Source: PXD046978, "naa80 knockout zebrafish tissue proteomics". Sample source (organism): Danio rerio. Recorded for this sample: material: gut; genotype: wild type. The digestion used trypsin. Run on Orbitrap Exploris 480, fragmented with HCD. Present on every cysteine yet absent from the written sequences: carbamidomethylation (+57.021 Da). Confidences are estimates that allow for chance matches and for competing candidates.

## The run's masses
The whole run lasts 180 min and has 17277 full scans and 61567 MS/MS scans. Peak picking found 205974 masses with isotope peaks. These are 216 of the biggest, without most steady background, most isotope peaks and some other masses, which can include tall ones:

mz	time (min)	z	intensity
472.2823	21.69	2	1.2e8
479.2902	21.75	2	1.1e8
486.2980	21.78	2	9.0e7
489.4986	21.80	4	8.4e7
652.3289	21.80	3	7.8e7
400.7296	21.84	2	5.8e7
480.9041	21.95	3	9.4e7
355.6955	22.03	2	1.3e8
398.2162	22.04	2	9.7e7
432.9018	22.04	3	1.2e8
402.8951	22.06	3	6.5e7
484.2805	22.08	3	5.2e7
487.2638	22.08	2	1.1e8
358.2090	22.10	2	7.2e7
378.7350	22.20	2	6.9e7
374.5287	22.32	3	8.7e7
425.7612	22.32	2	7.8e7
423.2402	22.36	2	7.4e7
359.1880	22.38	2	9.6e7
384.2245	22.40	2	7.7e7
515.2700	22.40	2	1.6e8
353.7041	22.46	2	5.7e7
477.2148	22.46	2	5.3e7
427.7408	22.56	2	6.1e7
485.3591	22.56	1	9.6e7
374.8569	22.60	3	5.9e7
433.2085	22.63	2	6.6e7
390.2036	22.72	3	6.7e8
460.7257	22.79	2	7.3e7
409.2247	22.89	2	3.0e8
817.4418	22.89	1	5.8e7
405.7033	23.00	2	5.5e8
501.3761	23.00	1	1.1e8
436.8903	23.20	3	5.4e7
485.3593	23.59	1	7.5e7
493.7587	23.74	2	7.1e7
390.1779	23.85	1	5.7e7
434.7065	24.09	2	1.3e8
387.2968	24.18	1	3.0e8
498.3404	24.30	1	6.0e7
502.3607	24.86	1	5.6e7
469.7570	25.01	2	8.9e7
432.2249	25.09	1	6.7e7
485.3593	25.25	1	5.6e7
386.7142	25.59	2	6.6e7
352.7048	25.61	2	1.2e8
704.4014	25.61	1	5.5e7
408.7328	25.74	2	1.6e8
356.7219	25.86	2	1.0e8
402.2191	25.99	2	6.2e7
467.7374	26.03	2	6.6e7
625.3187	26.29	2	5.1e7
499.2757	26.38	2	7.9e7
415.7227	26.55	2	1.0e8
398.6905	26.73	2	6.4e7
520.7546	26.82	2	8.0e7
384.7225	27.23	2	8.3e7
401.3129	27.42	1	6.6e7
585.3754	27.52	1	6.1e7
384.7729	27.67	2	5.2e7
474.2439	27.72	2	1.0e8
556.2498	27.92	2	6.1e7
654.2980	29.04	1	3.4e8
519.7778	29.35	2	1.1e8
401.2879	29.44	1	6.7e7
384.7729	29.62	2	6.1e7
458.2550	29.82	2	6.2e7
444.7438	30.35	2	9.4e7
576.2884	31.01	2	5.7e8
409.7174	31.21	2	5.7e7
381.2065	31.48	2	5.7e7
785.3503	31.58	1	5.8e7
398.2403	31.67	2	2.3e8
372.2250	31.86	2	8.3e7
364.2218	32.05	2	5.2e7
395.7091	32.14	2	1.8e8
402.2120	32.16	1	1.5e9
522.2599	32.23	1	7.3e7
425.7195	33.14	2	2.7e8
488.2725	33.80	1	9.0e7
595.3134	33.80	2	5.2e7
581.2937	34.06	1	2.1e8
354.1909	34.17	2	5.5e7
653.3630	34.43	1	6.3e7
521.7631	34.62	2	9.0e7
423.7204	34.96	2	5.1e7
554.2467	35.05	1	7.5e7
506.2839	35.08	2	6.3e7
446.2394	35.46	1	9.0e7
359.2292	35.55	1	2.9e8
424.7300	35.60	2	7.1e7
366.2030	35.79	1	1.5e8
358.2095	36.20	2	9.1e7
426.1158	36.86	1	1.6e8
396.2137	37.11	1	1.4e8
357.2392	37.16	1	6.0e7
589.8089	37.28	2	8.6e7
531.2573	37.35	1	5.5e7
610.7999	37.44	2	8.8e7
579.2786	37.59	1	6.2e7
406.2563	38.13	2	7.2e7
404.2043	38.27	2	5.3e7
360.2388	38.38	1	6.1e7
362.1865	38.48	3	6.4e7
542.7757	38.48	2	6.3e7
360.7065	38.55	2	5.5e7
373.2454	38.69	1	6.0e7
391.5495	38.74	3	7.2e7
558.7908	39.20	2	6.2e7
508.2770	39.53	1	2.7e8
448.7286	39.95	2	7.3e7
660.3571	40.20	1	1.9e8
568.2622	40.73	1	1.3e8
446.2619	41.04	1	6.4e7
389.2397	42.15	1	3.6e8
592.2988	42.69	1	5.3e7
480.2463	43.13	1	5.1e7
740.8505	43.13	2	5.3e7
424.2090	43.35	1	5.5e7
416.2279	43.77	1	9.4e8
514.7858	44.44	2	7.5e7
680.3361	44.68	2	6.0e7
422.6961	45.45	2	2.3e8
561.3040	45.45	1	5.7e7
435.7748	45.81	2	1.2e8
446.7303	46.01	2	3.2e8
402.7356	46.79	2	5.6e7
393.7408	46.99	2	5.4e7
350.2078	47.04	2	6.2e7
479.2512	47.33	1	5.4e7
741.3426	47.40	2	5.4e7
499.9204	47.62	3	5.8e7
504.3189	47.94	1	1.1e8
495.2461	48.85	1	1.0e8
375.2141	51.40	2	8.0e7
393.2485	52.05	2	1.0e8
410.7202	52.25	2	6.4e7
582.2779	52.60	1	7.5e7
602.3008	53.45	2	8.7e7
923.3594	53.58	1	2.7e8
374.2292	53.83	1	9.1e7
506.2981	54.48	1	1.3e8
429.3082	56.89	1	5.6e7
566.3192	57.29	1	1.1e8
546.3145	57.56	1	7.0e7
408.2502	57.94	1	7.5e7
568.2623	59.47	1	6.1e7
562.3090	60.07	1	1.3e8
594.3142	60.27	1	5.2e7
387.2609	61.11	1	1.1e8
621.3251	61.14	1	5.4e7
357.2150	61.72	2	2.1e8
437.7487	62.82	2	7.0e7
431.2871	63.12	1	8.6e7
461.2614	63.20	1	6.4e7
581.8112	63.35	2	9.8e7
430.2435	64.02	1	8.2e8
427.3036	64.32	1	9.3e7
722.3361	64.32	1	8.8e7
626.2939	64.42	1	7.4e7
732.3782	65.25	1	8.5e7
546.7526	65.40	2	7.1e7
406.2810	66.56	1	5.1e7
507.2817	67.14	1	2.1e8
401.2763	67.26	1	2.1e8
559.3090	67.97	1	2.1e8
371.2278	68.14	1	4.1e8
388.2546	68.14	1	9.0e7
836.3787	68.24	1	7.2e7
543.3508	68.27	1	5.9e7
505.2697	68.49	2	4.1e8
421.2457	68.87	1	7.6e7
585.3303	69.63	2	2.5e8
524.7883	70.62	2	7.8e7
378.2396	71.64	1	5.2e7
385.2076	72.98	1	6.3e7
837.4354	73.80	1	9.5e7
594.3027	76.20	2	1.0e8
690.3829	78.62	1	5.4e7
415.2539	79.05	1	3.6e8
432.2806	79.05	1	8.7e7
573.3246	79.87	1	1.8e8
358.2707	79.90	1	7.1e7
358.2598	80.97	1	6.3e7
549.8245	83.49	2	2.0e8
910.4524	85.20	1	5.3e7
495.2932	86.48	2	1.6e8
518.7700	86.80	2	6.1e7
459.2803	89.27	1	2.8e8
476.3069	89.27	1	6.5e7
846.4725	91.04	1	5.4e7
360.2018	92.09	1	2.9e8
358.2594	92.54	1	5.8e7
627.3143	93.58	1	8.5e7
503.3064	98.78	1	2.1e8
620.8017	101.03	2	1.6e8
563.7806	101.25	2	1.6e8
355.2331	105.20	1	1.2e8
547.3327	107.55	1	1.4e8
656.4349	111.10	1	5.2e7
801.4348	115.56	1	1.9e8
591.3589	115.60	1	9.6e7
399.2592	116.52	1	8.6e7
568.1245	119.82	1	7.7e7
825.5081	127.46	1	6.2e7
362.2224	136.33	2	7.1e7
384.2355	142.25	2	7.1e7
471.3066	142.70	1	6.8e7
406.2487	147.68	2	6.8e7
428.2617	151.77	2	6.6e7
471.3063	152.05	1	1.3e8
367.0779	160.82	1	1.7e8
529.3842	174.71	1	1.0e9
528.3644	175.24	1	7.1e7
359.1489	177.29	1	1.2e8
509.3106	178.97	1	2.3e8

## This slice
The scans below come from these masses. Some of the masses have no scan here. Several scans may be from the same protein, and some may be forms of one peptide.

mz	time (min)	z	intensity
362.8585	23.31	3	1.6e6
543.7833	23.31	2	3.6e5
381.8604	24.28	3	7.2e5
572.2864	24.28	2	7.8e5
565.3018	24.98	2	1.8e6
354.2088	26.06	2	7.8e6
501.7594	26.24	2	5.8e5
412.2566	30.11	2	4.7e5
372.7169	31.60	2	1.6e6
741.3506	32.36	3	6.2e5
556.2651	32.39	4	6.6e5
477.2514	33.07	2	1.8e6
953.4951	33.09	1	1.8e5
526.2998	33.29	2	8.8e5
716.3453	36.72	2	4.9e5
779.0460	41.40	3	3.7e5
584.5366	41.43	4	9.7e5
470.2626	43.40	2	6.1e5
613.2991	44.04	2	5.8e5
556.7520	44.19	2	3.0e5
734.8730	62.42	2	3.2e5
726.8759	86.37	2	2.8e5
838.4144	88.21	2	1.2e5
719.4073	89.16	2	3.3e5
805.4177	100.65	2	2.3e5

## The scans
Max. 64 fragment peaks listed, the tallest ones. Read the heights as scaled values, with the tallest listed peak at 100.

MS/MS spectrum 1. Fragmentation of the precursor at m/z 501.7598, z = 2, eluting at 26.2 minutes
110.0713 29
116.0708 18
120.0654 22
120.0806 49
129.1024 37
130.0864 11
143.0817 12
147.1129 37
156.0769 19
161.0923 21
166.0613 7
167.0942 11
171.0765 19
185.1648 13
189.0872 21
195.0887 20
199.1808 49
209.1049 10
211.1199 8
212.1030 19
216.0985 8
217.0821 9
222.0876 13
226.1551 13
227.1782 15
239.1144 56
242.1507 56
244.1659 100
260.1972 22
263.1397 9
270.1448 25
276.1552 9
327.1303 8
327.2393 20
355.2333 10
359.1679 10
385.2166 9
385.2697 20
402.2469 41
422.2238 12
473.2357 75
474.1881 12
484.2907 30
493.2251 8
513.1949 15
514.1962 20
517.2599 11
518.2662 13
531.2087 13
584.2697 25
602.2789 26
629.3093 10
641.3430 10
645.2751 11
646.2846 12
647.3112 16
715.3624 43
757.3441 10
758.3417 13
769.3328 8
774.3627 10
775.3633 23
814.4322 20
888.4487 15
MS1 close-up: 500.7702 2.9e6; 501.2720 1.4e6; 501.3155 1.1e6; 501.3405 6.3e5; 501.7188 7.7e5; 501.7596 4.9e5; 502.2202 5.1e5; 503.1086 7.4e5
Top hit: STVIEPNDK
Confidence in the match: 0.99
Other contenders: n/a
Source protein: Propionyl-CoA carboxylase alpha chain, mitochondrial (pcca, Q6DGE2)
Fragment matches: 129.1024 (y1-H2O+) | 130.0864 (y1-NH3+) | 147.1129 (y1+) | 161.0923 (a2+) | 171.0765 (b2-H2O+) | 189.0872 (b2+) | 270.1448 (b3-H2O+) | 327.1303 (int PND) | 473.2357 (y4+) | 584.2697 (y5-H2O+) | 602.2789 (y5+) | 715.3624 (y6+) | 814.4322 (y7+)

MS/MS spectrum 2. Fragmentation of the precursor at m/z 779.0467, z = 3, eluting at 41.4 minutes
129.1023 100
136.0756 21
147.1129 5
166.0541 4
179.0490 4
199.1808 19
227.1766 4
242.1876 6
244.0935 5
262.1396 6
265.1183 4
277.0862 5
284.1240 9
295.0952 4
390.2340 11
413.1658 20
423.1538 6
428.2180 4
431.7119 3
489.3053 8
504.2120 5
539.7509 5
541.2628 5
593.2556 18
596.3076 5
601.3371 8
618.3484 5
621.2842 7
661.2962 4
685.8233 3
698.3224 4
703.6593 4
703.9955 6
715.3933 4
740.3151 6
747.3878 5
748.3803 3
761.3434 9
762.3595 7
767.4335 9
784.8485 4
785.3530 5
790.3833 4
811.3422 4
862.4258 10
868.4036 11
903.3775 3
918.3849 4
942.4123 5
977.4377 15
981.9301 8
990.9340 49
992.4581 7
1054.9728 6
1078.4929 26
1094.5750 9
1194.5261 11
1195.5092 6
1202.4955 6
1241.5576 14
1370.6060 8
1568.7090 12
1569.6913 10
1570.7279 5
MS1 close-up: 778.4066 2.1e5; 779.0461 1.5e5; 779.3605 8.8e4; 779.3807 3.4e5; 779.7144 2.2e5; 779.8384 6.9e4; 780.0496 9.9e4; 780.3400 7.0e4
Top hit: LLKPGEEPTEYTDDEEVKDK
Confidence in the match: 0.99
Other contenders: n/a
Source protein: Membrane-associated progesterone receptor component 1 (pgrmc1, Q5U3G0)
Fragment matches: 129.1023 (y1-H2O+) | 136.0756 (Imm-Y) | 147.1129 (y1+) | 199.1808 (a2+) | 227.1766 (b2+) | 242.1876 (int LK) | 262.1396 (y2+) | 265.1183 (int YT) | 284.1240 (int PGE) | 390.2340 (y3+) | 413.1658 (int PGEE) | 431.7119 (y7++) | 489.3053 (y4+) | 539.7509 (y9++) | 618.3484 (y5+) | 621.2842 (y10++) | 703.6593 (y18+++) | 703.9955 (y18+++ isotope) | 747.3878 (y6+) | 767.4335 (b7+) | 784.8485 (y13++) | 785.3530 (y13++ isotope) | 862.4258 (y7+) | 942.4123 (y16++) | 977.4377 (y8+) | 981.9301 (y17-H2O++) | 990.9340 (y17++) | 1054.9728 (y18++) | 1078.4929 (y9+) | 1094.5750 (b10+) | 1241.5576 (y10+) | 1370.6060 (y11+) | 1568.7090 (y13+) | 1570.7279 (b14-H2O+)

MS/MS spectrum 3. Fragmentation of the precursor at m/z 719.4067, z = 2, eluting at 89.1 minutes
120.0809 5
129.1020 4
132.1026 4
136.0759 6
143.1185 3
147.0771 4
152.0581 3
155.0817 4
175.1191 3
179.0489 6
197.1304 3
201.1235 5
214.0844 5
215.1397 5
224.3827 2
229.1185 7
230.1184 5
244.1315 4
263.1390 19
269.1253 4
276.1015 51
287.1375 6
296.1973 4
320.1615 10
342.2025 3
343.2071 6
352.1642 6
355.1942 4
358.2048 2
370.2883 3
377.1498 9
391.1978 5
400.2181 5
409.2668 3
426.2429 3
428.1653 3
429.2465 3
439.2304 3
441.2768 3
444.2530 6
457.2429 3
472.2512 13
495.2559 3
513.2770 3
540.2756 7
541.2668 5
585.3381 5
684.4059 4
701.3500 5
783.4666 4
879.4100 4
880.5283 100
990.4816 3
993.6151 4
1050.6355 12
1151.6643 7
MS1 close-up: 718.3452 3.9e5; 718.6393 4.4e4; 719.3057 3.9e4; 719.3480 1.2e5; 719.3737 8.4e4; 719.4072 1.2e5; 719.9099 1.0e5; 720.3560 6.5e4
Top hit: ANTTGLPVVLPAER
Confidence in the match: 0.99
Other contenders: n/a
Source protein: FGGY carbohydrate kinase domain-containing protein (fggy, Q6NUW9)
Fragment matches: 175.1191 (y1+) | 197.1304 (int PV) | 269.1253 (b3-H2O+) | 287.1375 (b3+) | 296.1973 (int PVV) | 472.2512 (y4+) | 540.2756 (b6-H2O+) | 541.2668 (b6-NH3+) | 585.3381 (y5+) | 684.4059 (y6+) | 783.4666 (y7+) | 880.5283 (y8+) | 993.6151 (y9+) | 1050.6355 (y10+) | 1151.6643 (y11+)

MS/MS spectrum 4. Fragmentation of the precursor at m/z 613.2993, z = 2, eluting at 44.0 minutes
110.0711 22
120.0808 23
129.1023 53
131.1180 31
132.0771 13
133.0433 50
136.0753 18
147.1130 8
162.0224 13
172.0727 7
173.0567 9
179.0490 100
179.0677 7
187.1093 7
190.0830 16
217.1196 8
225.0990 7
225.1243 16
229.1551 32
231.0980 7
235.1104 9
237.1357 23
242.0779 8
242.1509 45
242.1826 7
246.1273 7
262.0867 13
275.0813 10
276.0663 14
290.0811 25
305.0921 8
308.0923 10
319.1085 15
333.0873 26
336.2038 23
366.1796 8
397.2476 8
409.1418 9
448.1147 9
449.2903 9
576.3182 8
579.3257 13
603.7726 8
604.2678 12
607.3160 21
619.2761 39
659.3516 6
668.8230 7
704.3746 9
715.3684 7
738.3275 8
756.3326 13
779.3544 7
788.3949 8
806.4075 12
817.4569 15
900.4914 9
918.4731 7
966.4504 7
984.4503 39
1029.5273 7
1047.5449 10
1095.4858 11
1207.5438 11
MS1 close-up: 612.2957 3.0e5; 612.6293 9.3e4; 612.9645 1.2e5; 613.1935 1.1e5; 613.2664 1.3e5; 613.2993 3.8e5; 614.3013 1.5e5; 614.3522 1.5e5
Top hit: LQVEHPITEC
Confidence in the match: 0.99
Other contenders: n/a
Source protein: Propionyl-CoA carboxylase alpha chain, mitochondrial (pcca, Q6DGE2)
Fragment matches: 110.0711 (Imm-H) | 133.0433 (Imm-C(cam)) | 179.0490 (y1+) | 225.1243 (b2-NH3+) | 231.0980 (int TE) | 242.1509 (b2+) | 290.0811 (y2-H2O+) | 308.0923 (y2+) | 366.1796 (int VEH) | 409.1418 (y3+) | 579.3257 (a5+) | 607.3160 (b5+) | 619.2761 (y5+) | 704.3746 (b6+) | 738.3275 (y6-H2O+) | 756.3326 (y6+) | 817.4569 (b7+) | 900.4914 (b8-H2O+) | 966.4504 (y8-H2O+) | 984.4503 (y8+) | 1029.5273 (b9-H2O+) | 1047.5449 (b9+) | 1095.4858 (y9-NH3+)

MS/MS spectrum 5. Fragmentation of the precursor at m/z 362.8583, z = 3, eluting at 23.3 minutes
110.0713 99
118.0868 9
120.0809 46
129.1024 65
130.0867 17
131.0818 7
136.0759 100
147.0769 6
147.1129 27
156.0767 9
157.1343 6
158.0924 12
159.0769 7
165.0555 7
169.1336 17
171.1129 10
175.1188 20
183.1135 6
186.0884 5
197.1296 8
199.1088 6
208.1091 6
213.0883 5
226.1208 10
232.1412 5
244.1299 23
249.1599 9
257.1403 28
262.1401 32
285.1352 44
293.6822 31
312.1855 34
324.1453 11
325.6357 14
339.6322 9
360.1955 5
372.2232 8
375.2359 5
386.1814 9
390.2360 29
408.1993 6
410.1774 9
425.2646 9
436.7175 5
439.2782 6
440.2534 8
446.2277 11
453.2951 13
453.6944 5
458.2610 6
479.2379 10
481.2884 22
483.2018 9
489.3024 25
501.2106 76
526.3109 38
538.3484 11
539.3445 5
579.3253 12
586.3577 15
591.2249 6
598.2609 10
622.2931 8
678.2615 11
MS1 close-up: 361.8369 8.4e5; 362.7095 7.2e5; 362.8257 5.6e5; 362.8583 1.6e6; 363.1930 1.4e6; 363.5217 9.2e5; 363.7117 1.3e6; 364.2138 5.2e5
Top hit: HFTDPVKDK
Confidence in the match: 0.99
Other contenders: n/a
Source protein: Lipase maturation factor (lmf2b, F1Q4Q4)
Fragment matches: 110.0713 (Imm-H) | 120.0809 (Imm-F) | 129.1024 (y1-H2O+) | 130.0867 (y1-NH3+) | 147.1129 (y1+) | 169.1336 (int PV-CO) | 197.1296 (int PV) | 213.0883 (int DP) | 244.1299 (y2-H2O+) | 257.1403 (a2+) | 262.1401 (y2+) | 285.1352 (b2+) | 293.6822 (y5++) | 372.2232 (y3-H2O+) | 386.1814 (b3+) | 390.2360 (y3+) | 440.2534 (int DPVK) | 483.2018 (b4-H2O+) | 489.3024 (y4+) | 501.2106 (b4+) | 586.3577 (y5+) | 598.2609 (b5+)

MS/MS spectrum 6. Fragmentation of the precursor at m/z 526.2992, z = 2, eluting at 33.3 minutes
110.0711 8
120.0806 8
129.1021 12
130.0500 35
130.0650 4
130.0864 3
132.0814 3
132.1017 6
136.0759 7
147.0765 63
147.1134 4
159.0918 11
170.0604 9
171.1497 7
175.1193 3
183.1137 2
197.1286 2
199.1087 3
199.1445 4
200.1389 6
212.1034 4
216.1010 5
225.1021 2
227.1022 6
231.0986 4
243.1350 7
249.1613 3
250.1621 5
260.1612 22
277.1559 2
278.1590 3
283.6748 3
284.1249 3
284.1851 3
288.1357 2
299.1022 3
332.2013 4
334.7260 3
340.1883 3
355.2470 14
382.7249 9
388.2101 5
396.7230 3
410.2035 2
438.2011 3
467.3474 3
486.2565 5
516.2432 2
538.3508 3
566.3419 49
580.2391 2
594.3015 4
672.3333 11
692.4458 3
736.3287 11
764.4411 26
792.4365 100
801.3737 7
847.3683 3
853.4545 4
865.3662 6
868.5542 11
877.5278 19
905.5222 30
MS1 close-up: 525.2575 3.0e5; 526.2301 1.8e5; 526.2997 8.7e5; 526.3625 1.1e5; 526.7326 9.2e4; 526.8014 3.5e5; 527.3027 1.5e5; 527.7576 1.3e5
Top hit: VVRPNPELQ
Confidence in the match: 0.99
Other contenders: n/a
Source protein: FGGY carbohydrate kinase domain-containing protein (fggy, Q6NUW9)
Fragment matches: 130.0500 (y1-NH3+) | 147.0765 (y1+) | 171.1497 (a2+) | 199.1087 (int PE-CO) | 199.1445 (b2+) | 212.1034 (int PN) | 227.1022 (int PE) | 243.1350 (y2-NH3+) | 260.1612 (y2+) | 283.6748 (b5++) | 332.2013 (b6++) | 340.1883 (int PEL) | 355.2470 (b3+) | 388.2101 (b7-NH3++) | 396.7230 (b7++) | 438.2011 (int PNPE) | 486.2565 (y4+) | 538.3508 (a5+) | 566.3419 (b5+) | 764.4411 (a7+) | 792.4365 (b7+) | 853.4545 (y7+) | 877.5278 (a8+) | 905.5222 (b8+)

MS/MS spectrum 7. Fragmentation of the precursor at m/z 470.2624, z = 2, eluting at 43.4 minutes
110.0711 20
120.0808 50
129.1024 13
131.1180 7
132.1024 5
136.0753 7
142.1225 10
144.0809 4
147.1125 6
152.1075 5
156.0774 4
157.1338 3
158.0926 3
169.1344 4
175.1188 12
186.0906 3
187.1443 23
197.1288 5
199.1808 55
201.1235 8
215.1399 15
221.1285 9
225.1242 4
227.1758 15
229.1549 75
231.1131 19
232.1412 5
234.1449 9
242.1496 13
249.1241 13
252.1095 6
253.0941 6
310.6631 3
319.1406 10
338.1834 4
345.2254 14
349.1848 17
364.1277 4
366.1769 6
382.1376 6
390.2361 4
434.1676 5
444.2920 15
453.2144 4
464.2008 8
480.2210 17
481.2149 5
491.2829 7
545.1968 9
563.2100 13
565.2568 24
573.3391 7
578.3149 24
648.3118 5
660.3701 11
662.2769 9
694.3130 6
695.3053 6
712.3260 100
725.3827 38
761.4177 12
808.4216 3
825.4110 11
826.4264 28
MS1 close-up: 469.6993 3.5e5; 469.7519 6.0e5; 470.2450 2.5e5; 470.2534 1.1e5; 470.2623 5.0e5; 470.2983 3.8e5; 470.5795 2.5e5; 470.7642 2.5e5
Top hit: LTFSTGVSK
Confidence in the match: 0.99
Other contenders: n/a
Source protein: Lipase maturation factor (lmf2b, F1Q4Q4)
Fragment matches: 120.0808 (Imm-F) | 129.1024 (y1-H2O+) | 147.1125 (y1+) | 187.1443 (a2+) | 197.1288 (b2-H2O+) | 215.1399 (b2+) | 234.1449 (y2+) | 390.2361 (y4+) | 491.2829 (y5+) | 578.3149 (y6+) | 725.3827 (y7+) | 808.4216 (y8-H2O+) | 826.4264 (y8+)

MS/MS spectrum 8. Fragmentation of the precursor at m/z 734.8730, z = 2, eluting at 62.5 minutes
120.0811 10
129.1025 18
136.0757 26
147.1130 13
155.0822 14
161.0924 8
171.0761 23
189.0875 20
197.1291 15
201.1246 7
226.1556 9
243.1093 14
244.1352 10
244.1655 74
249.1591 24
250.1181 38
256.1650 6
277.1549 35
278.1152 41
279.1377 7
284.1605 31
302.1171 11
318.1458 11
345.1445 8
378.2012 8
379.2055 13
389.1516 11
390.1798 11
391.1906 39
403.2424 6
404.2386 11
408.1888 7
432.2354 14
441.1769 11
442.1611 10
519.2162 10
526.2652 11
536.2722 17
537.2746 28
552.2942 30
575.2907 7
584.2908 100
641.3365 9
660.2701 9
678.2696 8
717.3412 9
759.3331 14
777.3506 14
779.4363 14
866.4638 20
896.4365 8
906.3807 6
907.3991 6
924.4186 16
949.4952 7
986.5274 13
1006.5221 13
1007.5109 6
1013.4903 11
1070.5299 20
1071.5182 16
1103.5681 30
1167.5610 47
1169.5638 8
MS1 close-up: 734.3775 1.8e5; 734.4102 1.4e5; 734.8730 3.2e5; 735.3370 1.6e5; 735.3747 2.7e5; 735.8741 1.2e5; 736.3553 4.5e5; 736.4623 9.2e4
Top hit: STLPGM[Oxidation]SSTTVFPK
Confidence in the match: 0.99
Other contenders: n/a
Source protein: Lipase maturation factor (lmf2b, F1Q4Q4)
Fragment matches: 120.0811 (Imm-F) | 129.1025 (y1-H2O+) | 147.1130 (y1+) | 161.0924 (a2+) | 171.0761 (b2-H2O+) | 189.0875 (b2+) | 226.1556 (y2-H2O+) | 244.1655 (y2+) | 284.1605 (b3-H2O+) | 302.1171 (int PGM[Oxidation]) | 389.1516 (int PGM[Oxidation]S) | 552.2942 (y11-CH4SO++) | 575.2907 (y11-H2O++) | 584.2908 (y11++) | 759.3331 (b8-H2O+) | 777.3506 (b8+) | 779.4363 (y7+) | 866.4638 (y8+) | 949.4952 (y9-CH4SO+) | 1006.5221 (y10-CH4SO+) | 1013.4903 (y9+) | 1070.5299 (y10+) | 1167.5610 (y11+)

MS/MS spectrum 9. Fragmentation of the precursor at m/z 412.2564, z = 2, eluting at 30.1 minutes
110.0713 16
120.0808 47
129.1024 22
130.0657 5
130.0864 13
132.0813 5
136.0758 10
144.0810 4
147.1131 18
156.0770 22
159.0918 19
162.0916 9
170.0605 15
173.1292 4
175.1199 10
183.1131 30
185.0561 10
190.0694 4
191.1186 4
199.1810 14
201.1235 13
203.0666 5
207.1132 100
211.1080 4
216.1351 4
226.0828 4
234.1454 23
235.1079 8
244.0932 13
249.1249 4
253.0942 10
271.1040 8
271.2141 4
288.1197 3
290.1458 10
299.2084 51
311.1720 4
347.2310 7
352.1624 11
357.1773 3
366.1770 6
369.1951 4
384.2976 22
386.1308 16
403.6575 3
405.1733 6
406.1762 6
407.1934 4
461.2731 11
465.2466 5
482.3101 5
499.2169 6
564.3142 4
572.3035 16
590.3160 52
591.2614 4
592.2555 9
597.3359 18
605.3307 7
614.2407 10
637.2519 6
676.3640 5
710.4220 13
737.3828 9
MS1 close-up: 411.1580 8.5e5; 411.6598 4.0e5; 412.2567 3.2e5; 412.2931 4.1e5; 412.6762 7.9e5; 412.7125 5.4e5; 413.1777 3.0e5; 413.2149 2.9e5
Top hit: LLDHVVK
Confidence in the match: 0.90
Other contenders: n/a
Source protein: FGGY carbohydrate kinase domain-containing protein (fggy, Q6NUW9)
Fragment matches: 110.0713 (Imm-H) | 129.1024 (y1-H2O+) | 130.0864 (y1-NH3+) | 147.1131 (y1+) | 199.1810 (a2+) | 482.3101 (y4+) | 597.3359 (y5+) | 710.4220 (y6+)

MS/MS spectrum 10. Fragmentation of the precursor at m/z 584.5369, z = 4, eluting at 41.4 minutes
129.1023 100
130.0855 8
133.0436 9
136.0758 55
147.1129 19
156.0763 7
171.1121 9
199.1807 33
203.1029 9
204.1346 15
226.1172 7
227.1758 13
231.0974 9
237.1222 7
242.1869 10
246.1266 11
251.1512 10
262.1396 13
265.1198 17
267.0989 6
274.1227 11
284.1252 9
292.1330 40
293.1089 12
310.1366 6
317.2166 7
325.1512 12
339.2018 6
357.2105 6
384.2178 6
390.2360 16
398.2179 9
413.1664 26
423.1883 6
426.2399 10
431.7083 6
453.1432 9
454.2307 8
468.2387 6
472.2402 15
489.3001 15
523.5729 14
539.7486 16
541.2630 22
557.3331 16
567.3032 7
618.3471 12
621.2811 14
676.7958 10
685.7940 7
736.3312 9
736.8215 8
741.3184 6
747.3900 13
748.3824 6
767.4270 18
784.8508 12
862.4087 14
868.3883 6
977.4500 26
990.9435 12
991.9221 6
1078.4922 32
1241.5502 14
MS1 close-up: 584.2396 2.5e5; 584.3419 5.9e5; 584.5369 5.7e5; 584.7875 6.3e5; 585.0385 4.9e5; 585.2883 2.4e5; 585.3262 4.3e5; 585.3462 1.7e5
Same neutral mass as scan 2, in a different charge state and at about the same time. Shared peaks include scan 2's y7++, y8+, y9+, y9++, y10+, y10++, y13++ and y17++.
Top hit: LLKPGEEPTEYTDDEEVKDK
Confidence in the match: 0.99
Other contenders: n/a
Source protein: Membrane-associated progesterone receptor component 1 (pgrmc1, Q5U3G0)
Fragment matches: 129.1023 (y1-H2O+) | 130.0855 (y1-NH3+) | 136.0758 (Imm-Y) | 147.1129 (y1+) | 199.1807 (a2+) | 203.1029 (int TE-CO) | 227.1758 (b2+) | 231.0974 (int TE) | 237.1222 (int YT-CO) | 242.1869 (int LK) | 262.1396 (y2+) | 265.1198 (int YT) | 284.1252 (int PGE) | 339.2018 (int EVK-H2O) | 357.2105 (int EVK) | 384.2178 (b7++) | 390.2360 (y3+) | 413.1664 (int PGEE) | 431.7083 (y7++) | 472.2402 (int EVKD) | 489.3001 (y4+) | 523.5729 (y13+++) | 539.7486 (y9++) | 618.3471 (y5+) | 621.2811 (y10++) | 676.7958 (y11-H2O++) | 685.7940 (y11++) | 736.3312 (y12++) | 747.3900 (y6+) | 767.4270 (b7+) | 784.8508 (y13++) | 862.4087 (y7+) | 977.4500 (y8+) | 990.9435 (y17++) | 1078.4922 (y9+) | 1241.5502 (y10+)

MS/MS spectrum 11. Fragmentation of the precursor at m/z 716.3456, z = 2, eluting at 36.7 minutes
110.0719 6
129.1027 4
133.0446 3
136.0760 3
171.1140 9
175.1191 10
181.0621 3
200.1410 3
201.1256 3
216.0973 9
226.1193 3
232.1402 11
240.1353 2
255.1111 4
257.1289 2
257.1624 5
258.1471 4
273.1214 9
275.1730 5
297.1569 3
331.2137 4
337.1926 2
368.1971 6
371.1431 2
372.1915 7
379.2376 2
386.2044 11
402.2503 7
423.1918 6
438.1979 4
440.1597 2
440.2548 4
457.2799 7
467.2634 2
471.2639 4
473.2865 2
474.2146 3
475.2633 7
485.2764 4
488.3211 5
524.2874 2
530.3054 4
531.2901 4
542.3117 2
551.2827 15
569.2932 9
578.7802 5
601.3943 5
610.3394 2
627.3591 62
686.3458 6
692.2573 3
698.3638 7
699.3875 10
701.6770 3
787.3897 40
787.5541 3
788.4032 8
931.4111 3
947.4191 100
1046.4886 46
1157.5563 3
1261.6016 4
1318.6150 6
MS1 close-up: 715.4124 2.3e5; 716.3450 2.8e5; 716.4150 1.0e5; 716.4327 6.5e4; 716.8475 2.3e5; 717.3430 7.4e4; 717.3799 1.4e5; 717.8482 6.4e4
Top hit: IGSQVCCPGAAVGR
Confidence in the match: 0.99
Other contenders: n/a
Source protein: FGGY carbohydrate kinase domain-containing protein (fggy, Q6NUW9)
Fragment matches: 133.0446 (Imm-C(cam)) | 171.1140 (b2+) | 175.1191 (y1+) | 216.0973 (int SQ) | 226.1193 (int PGA) | 232.1402 (y2+) | 240.1353 (b3-H2O+) | 255.1111 (int GSQ-H2O) | 258.1471 (b3+) | 273.1214 (int GSQ) | 297.1569 (int PGAA) | 331.2137 (y3+) | 368.1971 (b4-H2O+) | 372.1915 (int GSQV) | 386.2044 (b4+) | 402.2503 (y4+) | 457.2799 (a5+) | 467.2634 (b5-H2O+) | 473.2865 (y5+) | 474.2146 (y9++) | 485.2764 (b5+) | 530.3054 (y6+) | 610.3394 (y7-NH3+) | 627.3591 (y7+) | 787.3897 (y8+) | 947.4191 (y9+) | 1046.4886 (y10+) | 1261.6016 (y12+) | 1318.6150 (y13+)

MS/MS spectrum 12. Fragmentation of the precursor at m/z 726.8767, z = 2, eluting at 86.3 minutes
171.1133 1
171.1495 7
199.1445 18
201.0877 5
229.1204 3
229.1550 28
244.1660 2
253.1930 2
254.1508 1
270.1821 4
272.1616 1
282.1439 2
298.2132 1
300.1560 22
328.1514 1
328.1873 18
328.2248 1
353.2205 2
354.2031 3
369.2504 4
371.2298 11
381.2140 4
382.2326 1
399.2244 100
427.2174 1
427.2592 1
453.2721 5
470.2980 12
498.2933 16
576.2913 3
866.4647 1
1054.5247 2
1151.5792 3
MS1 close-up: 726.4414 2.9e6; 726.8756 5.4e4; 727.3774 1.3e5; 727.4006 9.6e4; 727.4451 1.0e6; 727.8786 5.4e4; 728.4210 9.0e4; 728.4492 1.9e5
Top hit: no reliable match

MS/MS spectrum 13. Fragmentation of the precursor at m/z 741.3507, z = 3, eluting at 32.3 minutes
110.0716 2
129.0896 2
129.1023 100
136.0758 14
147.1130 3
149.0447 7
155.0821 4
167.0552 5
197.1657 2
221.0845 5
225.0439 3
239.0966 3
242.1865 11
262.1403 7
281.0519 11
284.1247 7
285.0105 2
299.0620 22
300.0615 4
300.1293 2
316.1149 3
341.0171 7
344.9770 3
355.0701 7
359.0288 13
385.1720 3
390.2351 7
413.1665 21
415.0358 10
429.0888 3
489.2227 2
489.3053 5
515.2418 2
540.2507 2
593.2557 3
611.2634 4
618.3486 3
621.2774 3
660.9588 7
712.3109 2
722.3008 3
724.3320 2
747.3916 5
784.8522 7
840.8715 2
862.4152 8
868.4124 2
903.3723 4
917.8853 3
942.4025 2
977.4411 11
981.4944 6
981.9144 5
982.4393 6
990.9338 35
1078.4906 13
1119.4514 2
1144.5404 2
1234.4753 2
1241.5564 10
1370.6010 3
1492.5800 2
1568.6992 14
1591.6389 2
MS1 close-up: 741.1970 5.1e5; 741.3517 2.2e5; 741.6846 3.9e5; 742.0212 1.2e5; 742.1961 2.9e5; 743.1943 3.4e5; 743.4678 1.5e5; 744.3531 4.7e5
Compared with scan 2, this peptide measures about 113.09 Da lighter. Shared peaks include scan 2's y9+, y10+, y10++, y11+, y13+, y13++, y16++ and y17++. Shifted by that mass: scan 2's b10+ to 981.4944 (b9+ here).
Top hit: LKPGEEPTEYTDDEEVKDK
Confidence in the match: 0.99
Other contenders: n/a
Source protein: Membrane-associated progesterone receptor component 1 (pgrmc1, Q5U3G0)
Fragment matches: 129.1023 (y1-H2O+) | 136.0758 (Imm-Y) | 147.1130 (y1+) | 242.1865 (b2+) | 262.1403 (y2+) | 284.1247 (int PGE) | 316.1149 (int GEE) | 390.2351 (y3+) | 413.1665 (int PGEE) | 489.2227 (y8++) | 489.3053 (y4+) | 611.2634 (int PGEEPT) | 618.3486 (y5+) | 621.2774 (y10++) | 660.9588 (y17+++) | 747.3916 (y6+) | 784.8522 (y13++) | 840.8715 (y14-NH3++) | 862.4152 (y7+) | 942.4025 (y16++) | 977.4411 (y8+) | 981.4944 (b9+) | 990.9338 (y17++) | 1078.4906 (y9+) | 1144.5404 (b10+) | 1241.5564 (y10+) | 1370.6010 (y11+) | 1568.6992 (y13+)

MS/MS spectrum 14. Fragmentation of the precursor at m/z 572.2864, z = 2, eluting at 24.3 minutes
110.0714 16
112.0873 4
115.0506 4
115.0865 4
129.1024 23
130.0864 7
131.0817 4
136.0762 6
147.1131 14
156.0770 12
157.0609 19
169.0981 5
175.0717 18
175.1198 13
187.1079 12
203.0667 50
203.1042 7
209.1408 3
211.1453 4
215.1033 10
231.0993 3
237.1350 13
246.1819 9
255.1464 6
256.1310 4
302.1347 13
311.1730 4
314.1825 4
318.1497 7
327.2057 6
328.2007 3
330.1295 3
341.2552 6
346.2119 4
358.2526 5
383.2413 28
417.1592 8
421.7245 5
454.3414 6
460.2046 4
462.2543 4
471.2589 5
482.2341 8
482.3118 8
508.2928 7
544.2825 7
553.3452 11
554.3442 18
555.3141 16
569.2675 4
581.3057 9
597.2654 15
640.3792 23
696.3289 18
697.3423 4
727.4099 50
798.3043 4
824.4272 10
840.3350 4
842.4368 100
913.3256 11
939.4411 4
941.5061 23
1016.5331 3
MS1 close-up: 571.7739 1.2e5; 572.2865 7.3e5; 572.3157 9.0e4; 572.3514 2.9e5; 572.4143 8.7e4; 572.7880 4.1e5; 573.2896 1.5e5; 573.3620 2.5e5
Top hit: SDVDSSAVHVK
Confidence in the match: 0.99
Other contenders: n/a
Source protein: Propionyl-CoA carboxylase alpha chain, mitochondrial (pcca, Q6DGE2)
Fragment matches: 110.0714 (Imm-H) | 129.1024 (y1-H2O+) | 130.0864 (y1-NH3+) | 147.1131 (y1+) | 175.0717 (a2+) | 187.1079 (int DV-CO) | 203.0667 (b2+) | 209.1408 (int VH-CO) | 215.1033 (int DV) | 237.1350 (int VH) | 246.1819 (y2+) | 302.1347 (b3+) | 330.1295 (int DVD) | 383.2413 (y3+) | 417.1592 (b4+) | 421.7245 (y8++) | 462.2543 (y9-H2O++) | 471.2589 (y9++) | 482.3118 (y4+) | 553.3452 (y5+) | 640.3792 (y6+) | 727.4099 (y7+) | 824.4272 (y8-H2O+) | 842.4368 (y8+) | 941.5061 (y9+)

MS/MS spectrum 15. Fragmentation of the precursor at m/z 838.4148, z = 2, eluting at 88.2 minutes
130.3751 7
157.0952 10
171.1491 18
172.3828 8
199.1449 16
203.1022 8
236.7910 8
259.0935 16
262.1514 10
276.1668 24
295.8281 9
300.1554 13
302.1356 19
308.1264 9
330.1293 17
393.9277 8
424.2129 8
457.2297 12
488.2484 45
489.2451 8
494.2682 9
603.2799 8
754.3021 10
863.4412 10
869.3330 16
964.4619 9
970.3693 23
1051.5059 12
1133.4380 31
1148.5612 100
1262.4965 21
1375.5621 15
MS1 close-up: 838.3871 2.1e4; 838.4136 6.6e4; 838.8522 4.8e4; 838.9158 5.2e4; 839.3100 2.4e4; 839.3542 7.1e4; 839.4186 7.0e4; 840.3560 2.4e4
Top hit: VVEEAPSTFLDPDTR
Confidence in the match: 0.99
Other contenders: n/a
Source protein: Propionyl-CoA carboxylase alpha chain, mitochondrial (pcca, Q6DGE2)
Fragment matches: 171.1491 (a2+) | 199.1449 (b2+) | 259.0935 (int EE) | 276.1668 (y2+) | 330.1293 (int EEA) | 457.2297 (b4+) | 488.2484 (y4+) | 603.2799 (y5+) | 1051.5059 (y9+) | 1148.5612 (y10+)

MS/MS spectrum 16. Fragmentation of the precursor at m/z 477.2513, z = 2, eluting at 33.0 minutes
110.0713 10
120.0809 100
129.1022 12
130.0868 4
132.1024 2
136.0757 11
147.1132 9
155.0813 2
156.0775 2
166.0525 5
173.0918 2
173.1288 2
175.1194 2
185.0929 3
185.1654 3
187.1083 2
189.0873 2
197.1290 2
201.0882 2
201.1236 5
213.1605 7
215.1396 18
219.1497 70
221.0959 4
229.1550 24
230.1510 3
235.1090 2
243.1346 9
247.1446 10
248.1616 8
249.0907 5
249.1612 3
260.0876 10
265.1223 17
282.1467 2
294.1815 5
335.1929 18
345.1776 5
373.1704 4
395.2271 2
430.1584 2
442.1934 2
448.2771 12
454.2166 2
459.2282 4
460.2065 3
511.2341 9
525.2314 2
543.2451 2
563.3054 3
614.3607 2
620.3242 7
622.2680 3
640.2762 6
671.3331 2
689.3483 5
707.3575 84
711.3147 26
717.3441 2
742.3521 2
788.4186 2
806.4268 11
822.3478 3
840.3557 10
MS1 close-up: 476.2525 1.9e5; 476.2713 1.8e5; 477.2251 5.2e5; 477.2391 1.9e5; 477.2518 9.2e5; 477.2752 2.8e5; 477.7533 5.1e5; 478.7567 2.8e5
Top hit: FVSGDISTK
Confidence in the match: 0.99
Other contenders: n/a
Source protein: Propionyl-CoA carboxylase alpha chain, mitochondrial (pcca, Q6DGE2)
Fragment matches: 120.0809 (Imm-F) | 129.1022 (y1-H2O+) | 130.0868 (y1-NH3+) | 147.1132 (y1+) | 173.1288 (int IS-CO) | 187.1083 (int VS) | 189.0873 (int ST) | 201.1236 (int IS) | 219.1497 (a2+) | 230.1510 (y2-H2O+) | 247.1446 (b2+) | 248.1616 (y2+) | 260.0876 (int SGD) | 335.1929 (y3+) | 345.1776 (y7-H2O++) | 373.1704 (int SGDI) | 448.2771 (y4+) | 563.3054 (y5+) | 620.3242 (y6+) | 689.3483 (y7-H2O+) | 707.3575 (y7+) | 788.4186 (y8-H2O+) | 806.4268 (y8+)
Probable co-eluting peptide: LEAEGCFK (2+), giving 243.1346 (b2+) | 294.1815 (y2+) | 511.2341 (y4+) | 640.2762 (y5+) | 711.3147 (y6+) | 840.3557 (y7+)

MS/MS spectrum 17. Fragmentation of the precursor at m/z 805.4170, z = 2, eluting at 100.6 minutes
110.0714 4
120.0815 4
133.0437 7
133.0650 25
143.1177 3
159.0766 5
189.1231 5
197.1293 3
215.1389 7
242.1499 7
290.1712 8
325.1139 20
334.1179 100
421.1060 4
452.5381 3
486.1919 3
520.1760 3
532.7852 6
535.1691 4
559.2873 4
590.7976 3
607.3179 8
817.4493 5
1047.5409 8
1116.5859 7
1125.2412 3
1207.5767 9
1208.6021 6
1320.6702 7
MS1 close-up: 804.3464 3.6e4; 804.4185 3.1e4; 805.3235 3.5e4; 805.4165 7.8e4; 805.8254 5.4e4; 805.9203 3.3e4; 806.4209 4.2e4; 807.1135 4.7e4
Against scan 4, this peptide measures about 384.24 Da heavier. The peaks in common include scan 4's b2+, b5+, b7+ and b9+.
Top hit: LQVEHPITECITGL
Confidence in the match: 0.99
Other contenders: n/a
Source protein: Propionyl-CoA carboxylase alpha chain, mitochondrial (pcca, Q6DGE2)
Fragment matches: 110.0714 (Imm-H) | 133.0437 (Imm-C(cam)) | 189.1231 (y2+) | 242.1499 (b2+) | 290.1712 (y3+) | 607.3179 (b5+) | 817.4493 (b7+) | 1047.5409 (b9+) | 1207.5767 (b10+) | 1320.6702 (b11+)

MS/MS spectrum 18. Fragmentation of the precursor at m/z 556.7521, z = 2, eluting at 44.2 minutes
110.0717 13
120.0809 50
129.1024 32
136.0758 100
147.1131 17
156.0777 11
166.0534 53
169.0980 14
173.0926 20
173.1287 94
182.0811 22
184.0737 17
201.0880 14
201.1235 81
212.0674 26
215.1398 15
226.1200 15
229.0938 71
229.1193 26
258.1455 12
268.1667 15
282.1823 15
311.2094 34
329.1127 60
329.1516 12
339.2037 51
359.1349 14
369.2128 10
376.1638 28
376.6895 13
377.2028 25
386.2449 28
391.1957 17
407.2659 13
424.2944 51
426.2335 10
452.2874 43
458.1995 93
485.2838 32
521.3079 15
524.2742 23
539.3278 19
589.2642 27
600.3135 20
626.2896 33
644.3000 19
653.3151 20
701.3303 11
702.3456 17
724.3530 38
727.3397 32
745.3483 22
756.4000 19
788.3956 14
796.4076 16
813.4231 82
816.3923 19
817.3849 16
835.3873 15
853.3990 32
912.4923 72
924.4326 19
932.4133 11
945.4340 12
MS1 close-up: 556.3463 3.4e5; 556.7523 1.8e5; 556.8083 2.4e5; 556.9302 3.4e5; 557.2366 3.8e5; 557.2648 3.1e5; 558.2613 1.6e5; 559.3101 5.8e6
Top hit: KMEEALDNY
Confidence in the match: 0.60
Other contenders: n/a
Source protein: Propionyl-CoA carboxylase alpha chain, mitochondrial (pcca, Q6DGE2), if the peptide is right
Fragment matches: 136.0758 (Imm-Y) | 182.0811 (y1+) | 589.2642 (b5+) | 702.3456 (b6+) | 817.3849 (b7+)

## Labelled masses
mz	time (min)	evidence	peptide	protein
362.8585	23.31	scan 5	HFTDPVKDK	lmf2b
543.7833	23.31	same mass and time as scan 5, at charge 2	HFTDPVKDK	lmf2b
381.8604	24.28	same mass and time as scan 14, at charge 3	SDVDSSAVHVK	pcca
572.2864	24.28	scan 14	SDVDSSAVHVK	pcca
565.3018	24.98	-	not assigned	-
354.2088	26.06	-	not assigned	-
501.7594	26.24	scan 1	STVIEPNDK	pcca
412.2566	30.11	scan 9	LLDHVVK	fggy
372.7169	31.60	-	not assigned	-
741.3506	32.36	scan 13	LKPGEEPTEYTDDEEVKDK	pgrmc1
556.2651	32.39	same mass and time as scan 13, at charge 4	LKPGEEPTEYTDDEEVKDK	pgrmc1
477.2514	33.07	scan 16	FVSGDISTK	pcca
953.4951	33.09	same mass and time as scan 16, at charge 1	FVSGDISTK	pcca
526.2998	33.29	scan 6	VVRPNPELQ	fggy
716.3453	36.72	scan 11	IGSQVCCPGAAVGR	fggy
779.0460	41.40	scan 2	LLKPGEEPTEYTDDEEVKDK	pgrmc1
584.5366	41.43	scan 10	LLKPGEEPTEYTDDEEVKDK	pgrmc1
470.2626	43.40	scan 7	LTFSTGVSK	lmf2b
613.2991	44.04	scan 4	LQVEHPITEC	pcca
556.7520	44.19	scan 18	KMEEALDNY (uncertain)	pcca, if the peptide is right
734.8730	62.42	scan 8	STLPGM[Oxidation]SSTTVFPK	lmf2b
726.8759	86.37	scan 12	not assigned	-
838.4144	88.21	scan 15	VVEEAPSTFLDPDTR	pcca
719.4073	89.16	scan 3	ANTTGLPVVLPAER	fggy
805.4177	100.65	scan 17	LQVEHPITECITGL	pcca

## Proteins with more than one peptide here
- Scans 1, 4, 14, 15, 16 and 17: 6 peptides of Propionyl-CoA carboxylase alpha chain, mitochondrial (pcca, Q6DGE2). These scans cover residues 34-42, 75-85, 280-294, 335-348 and 475-483 of its 709 residues. Scan 18 may belong here too.
- Scans 2, 10 and 13: 2 peptides of Membrane-associated progesterone receptor component 1 (pgrmc1, Q5U3G0). These scans cover residues 157-176 of its 179 residues.
- Scans 3, 6, 9 and 11: 4 peptides of FGGY carbohydrate kinase domain-containing protein (fggy, Q6NUW9). These scans cover residues 217-230, 331-337, 464-477 and 511-519 of its 545 residues.
- Scans 5, 7 and 8: 3 peptides of Lipase maturation factor (lmf2b, F1Q4Q4). These scans cover residues 170-178, 416-429 and 559-567 of its 713 residues.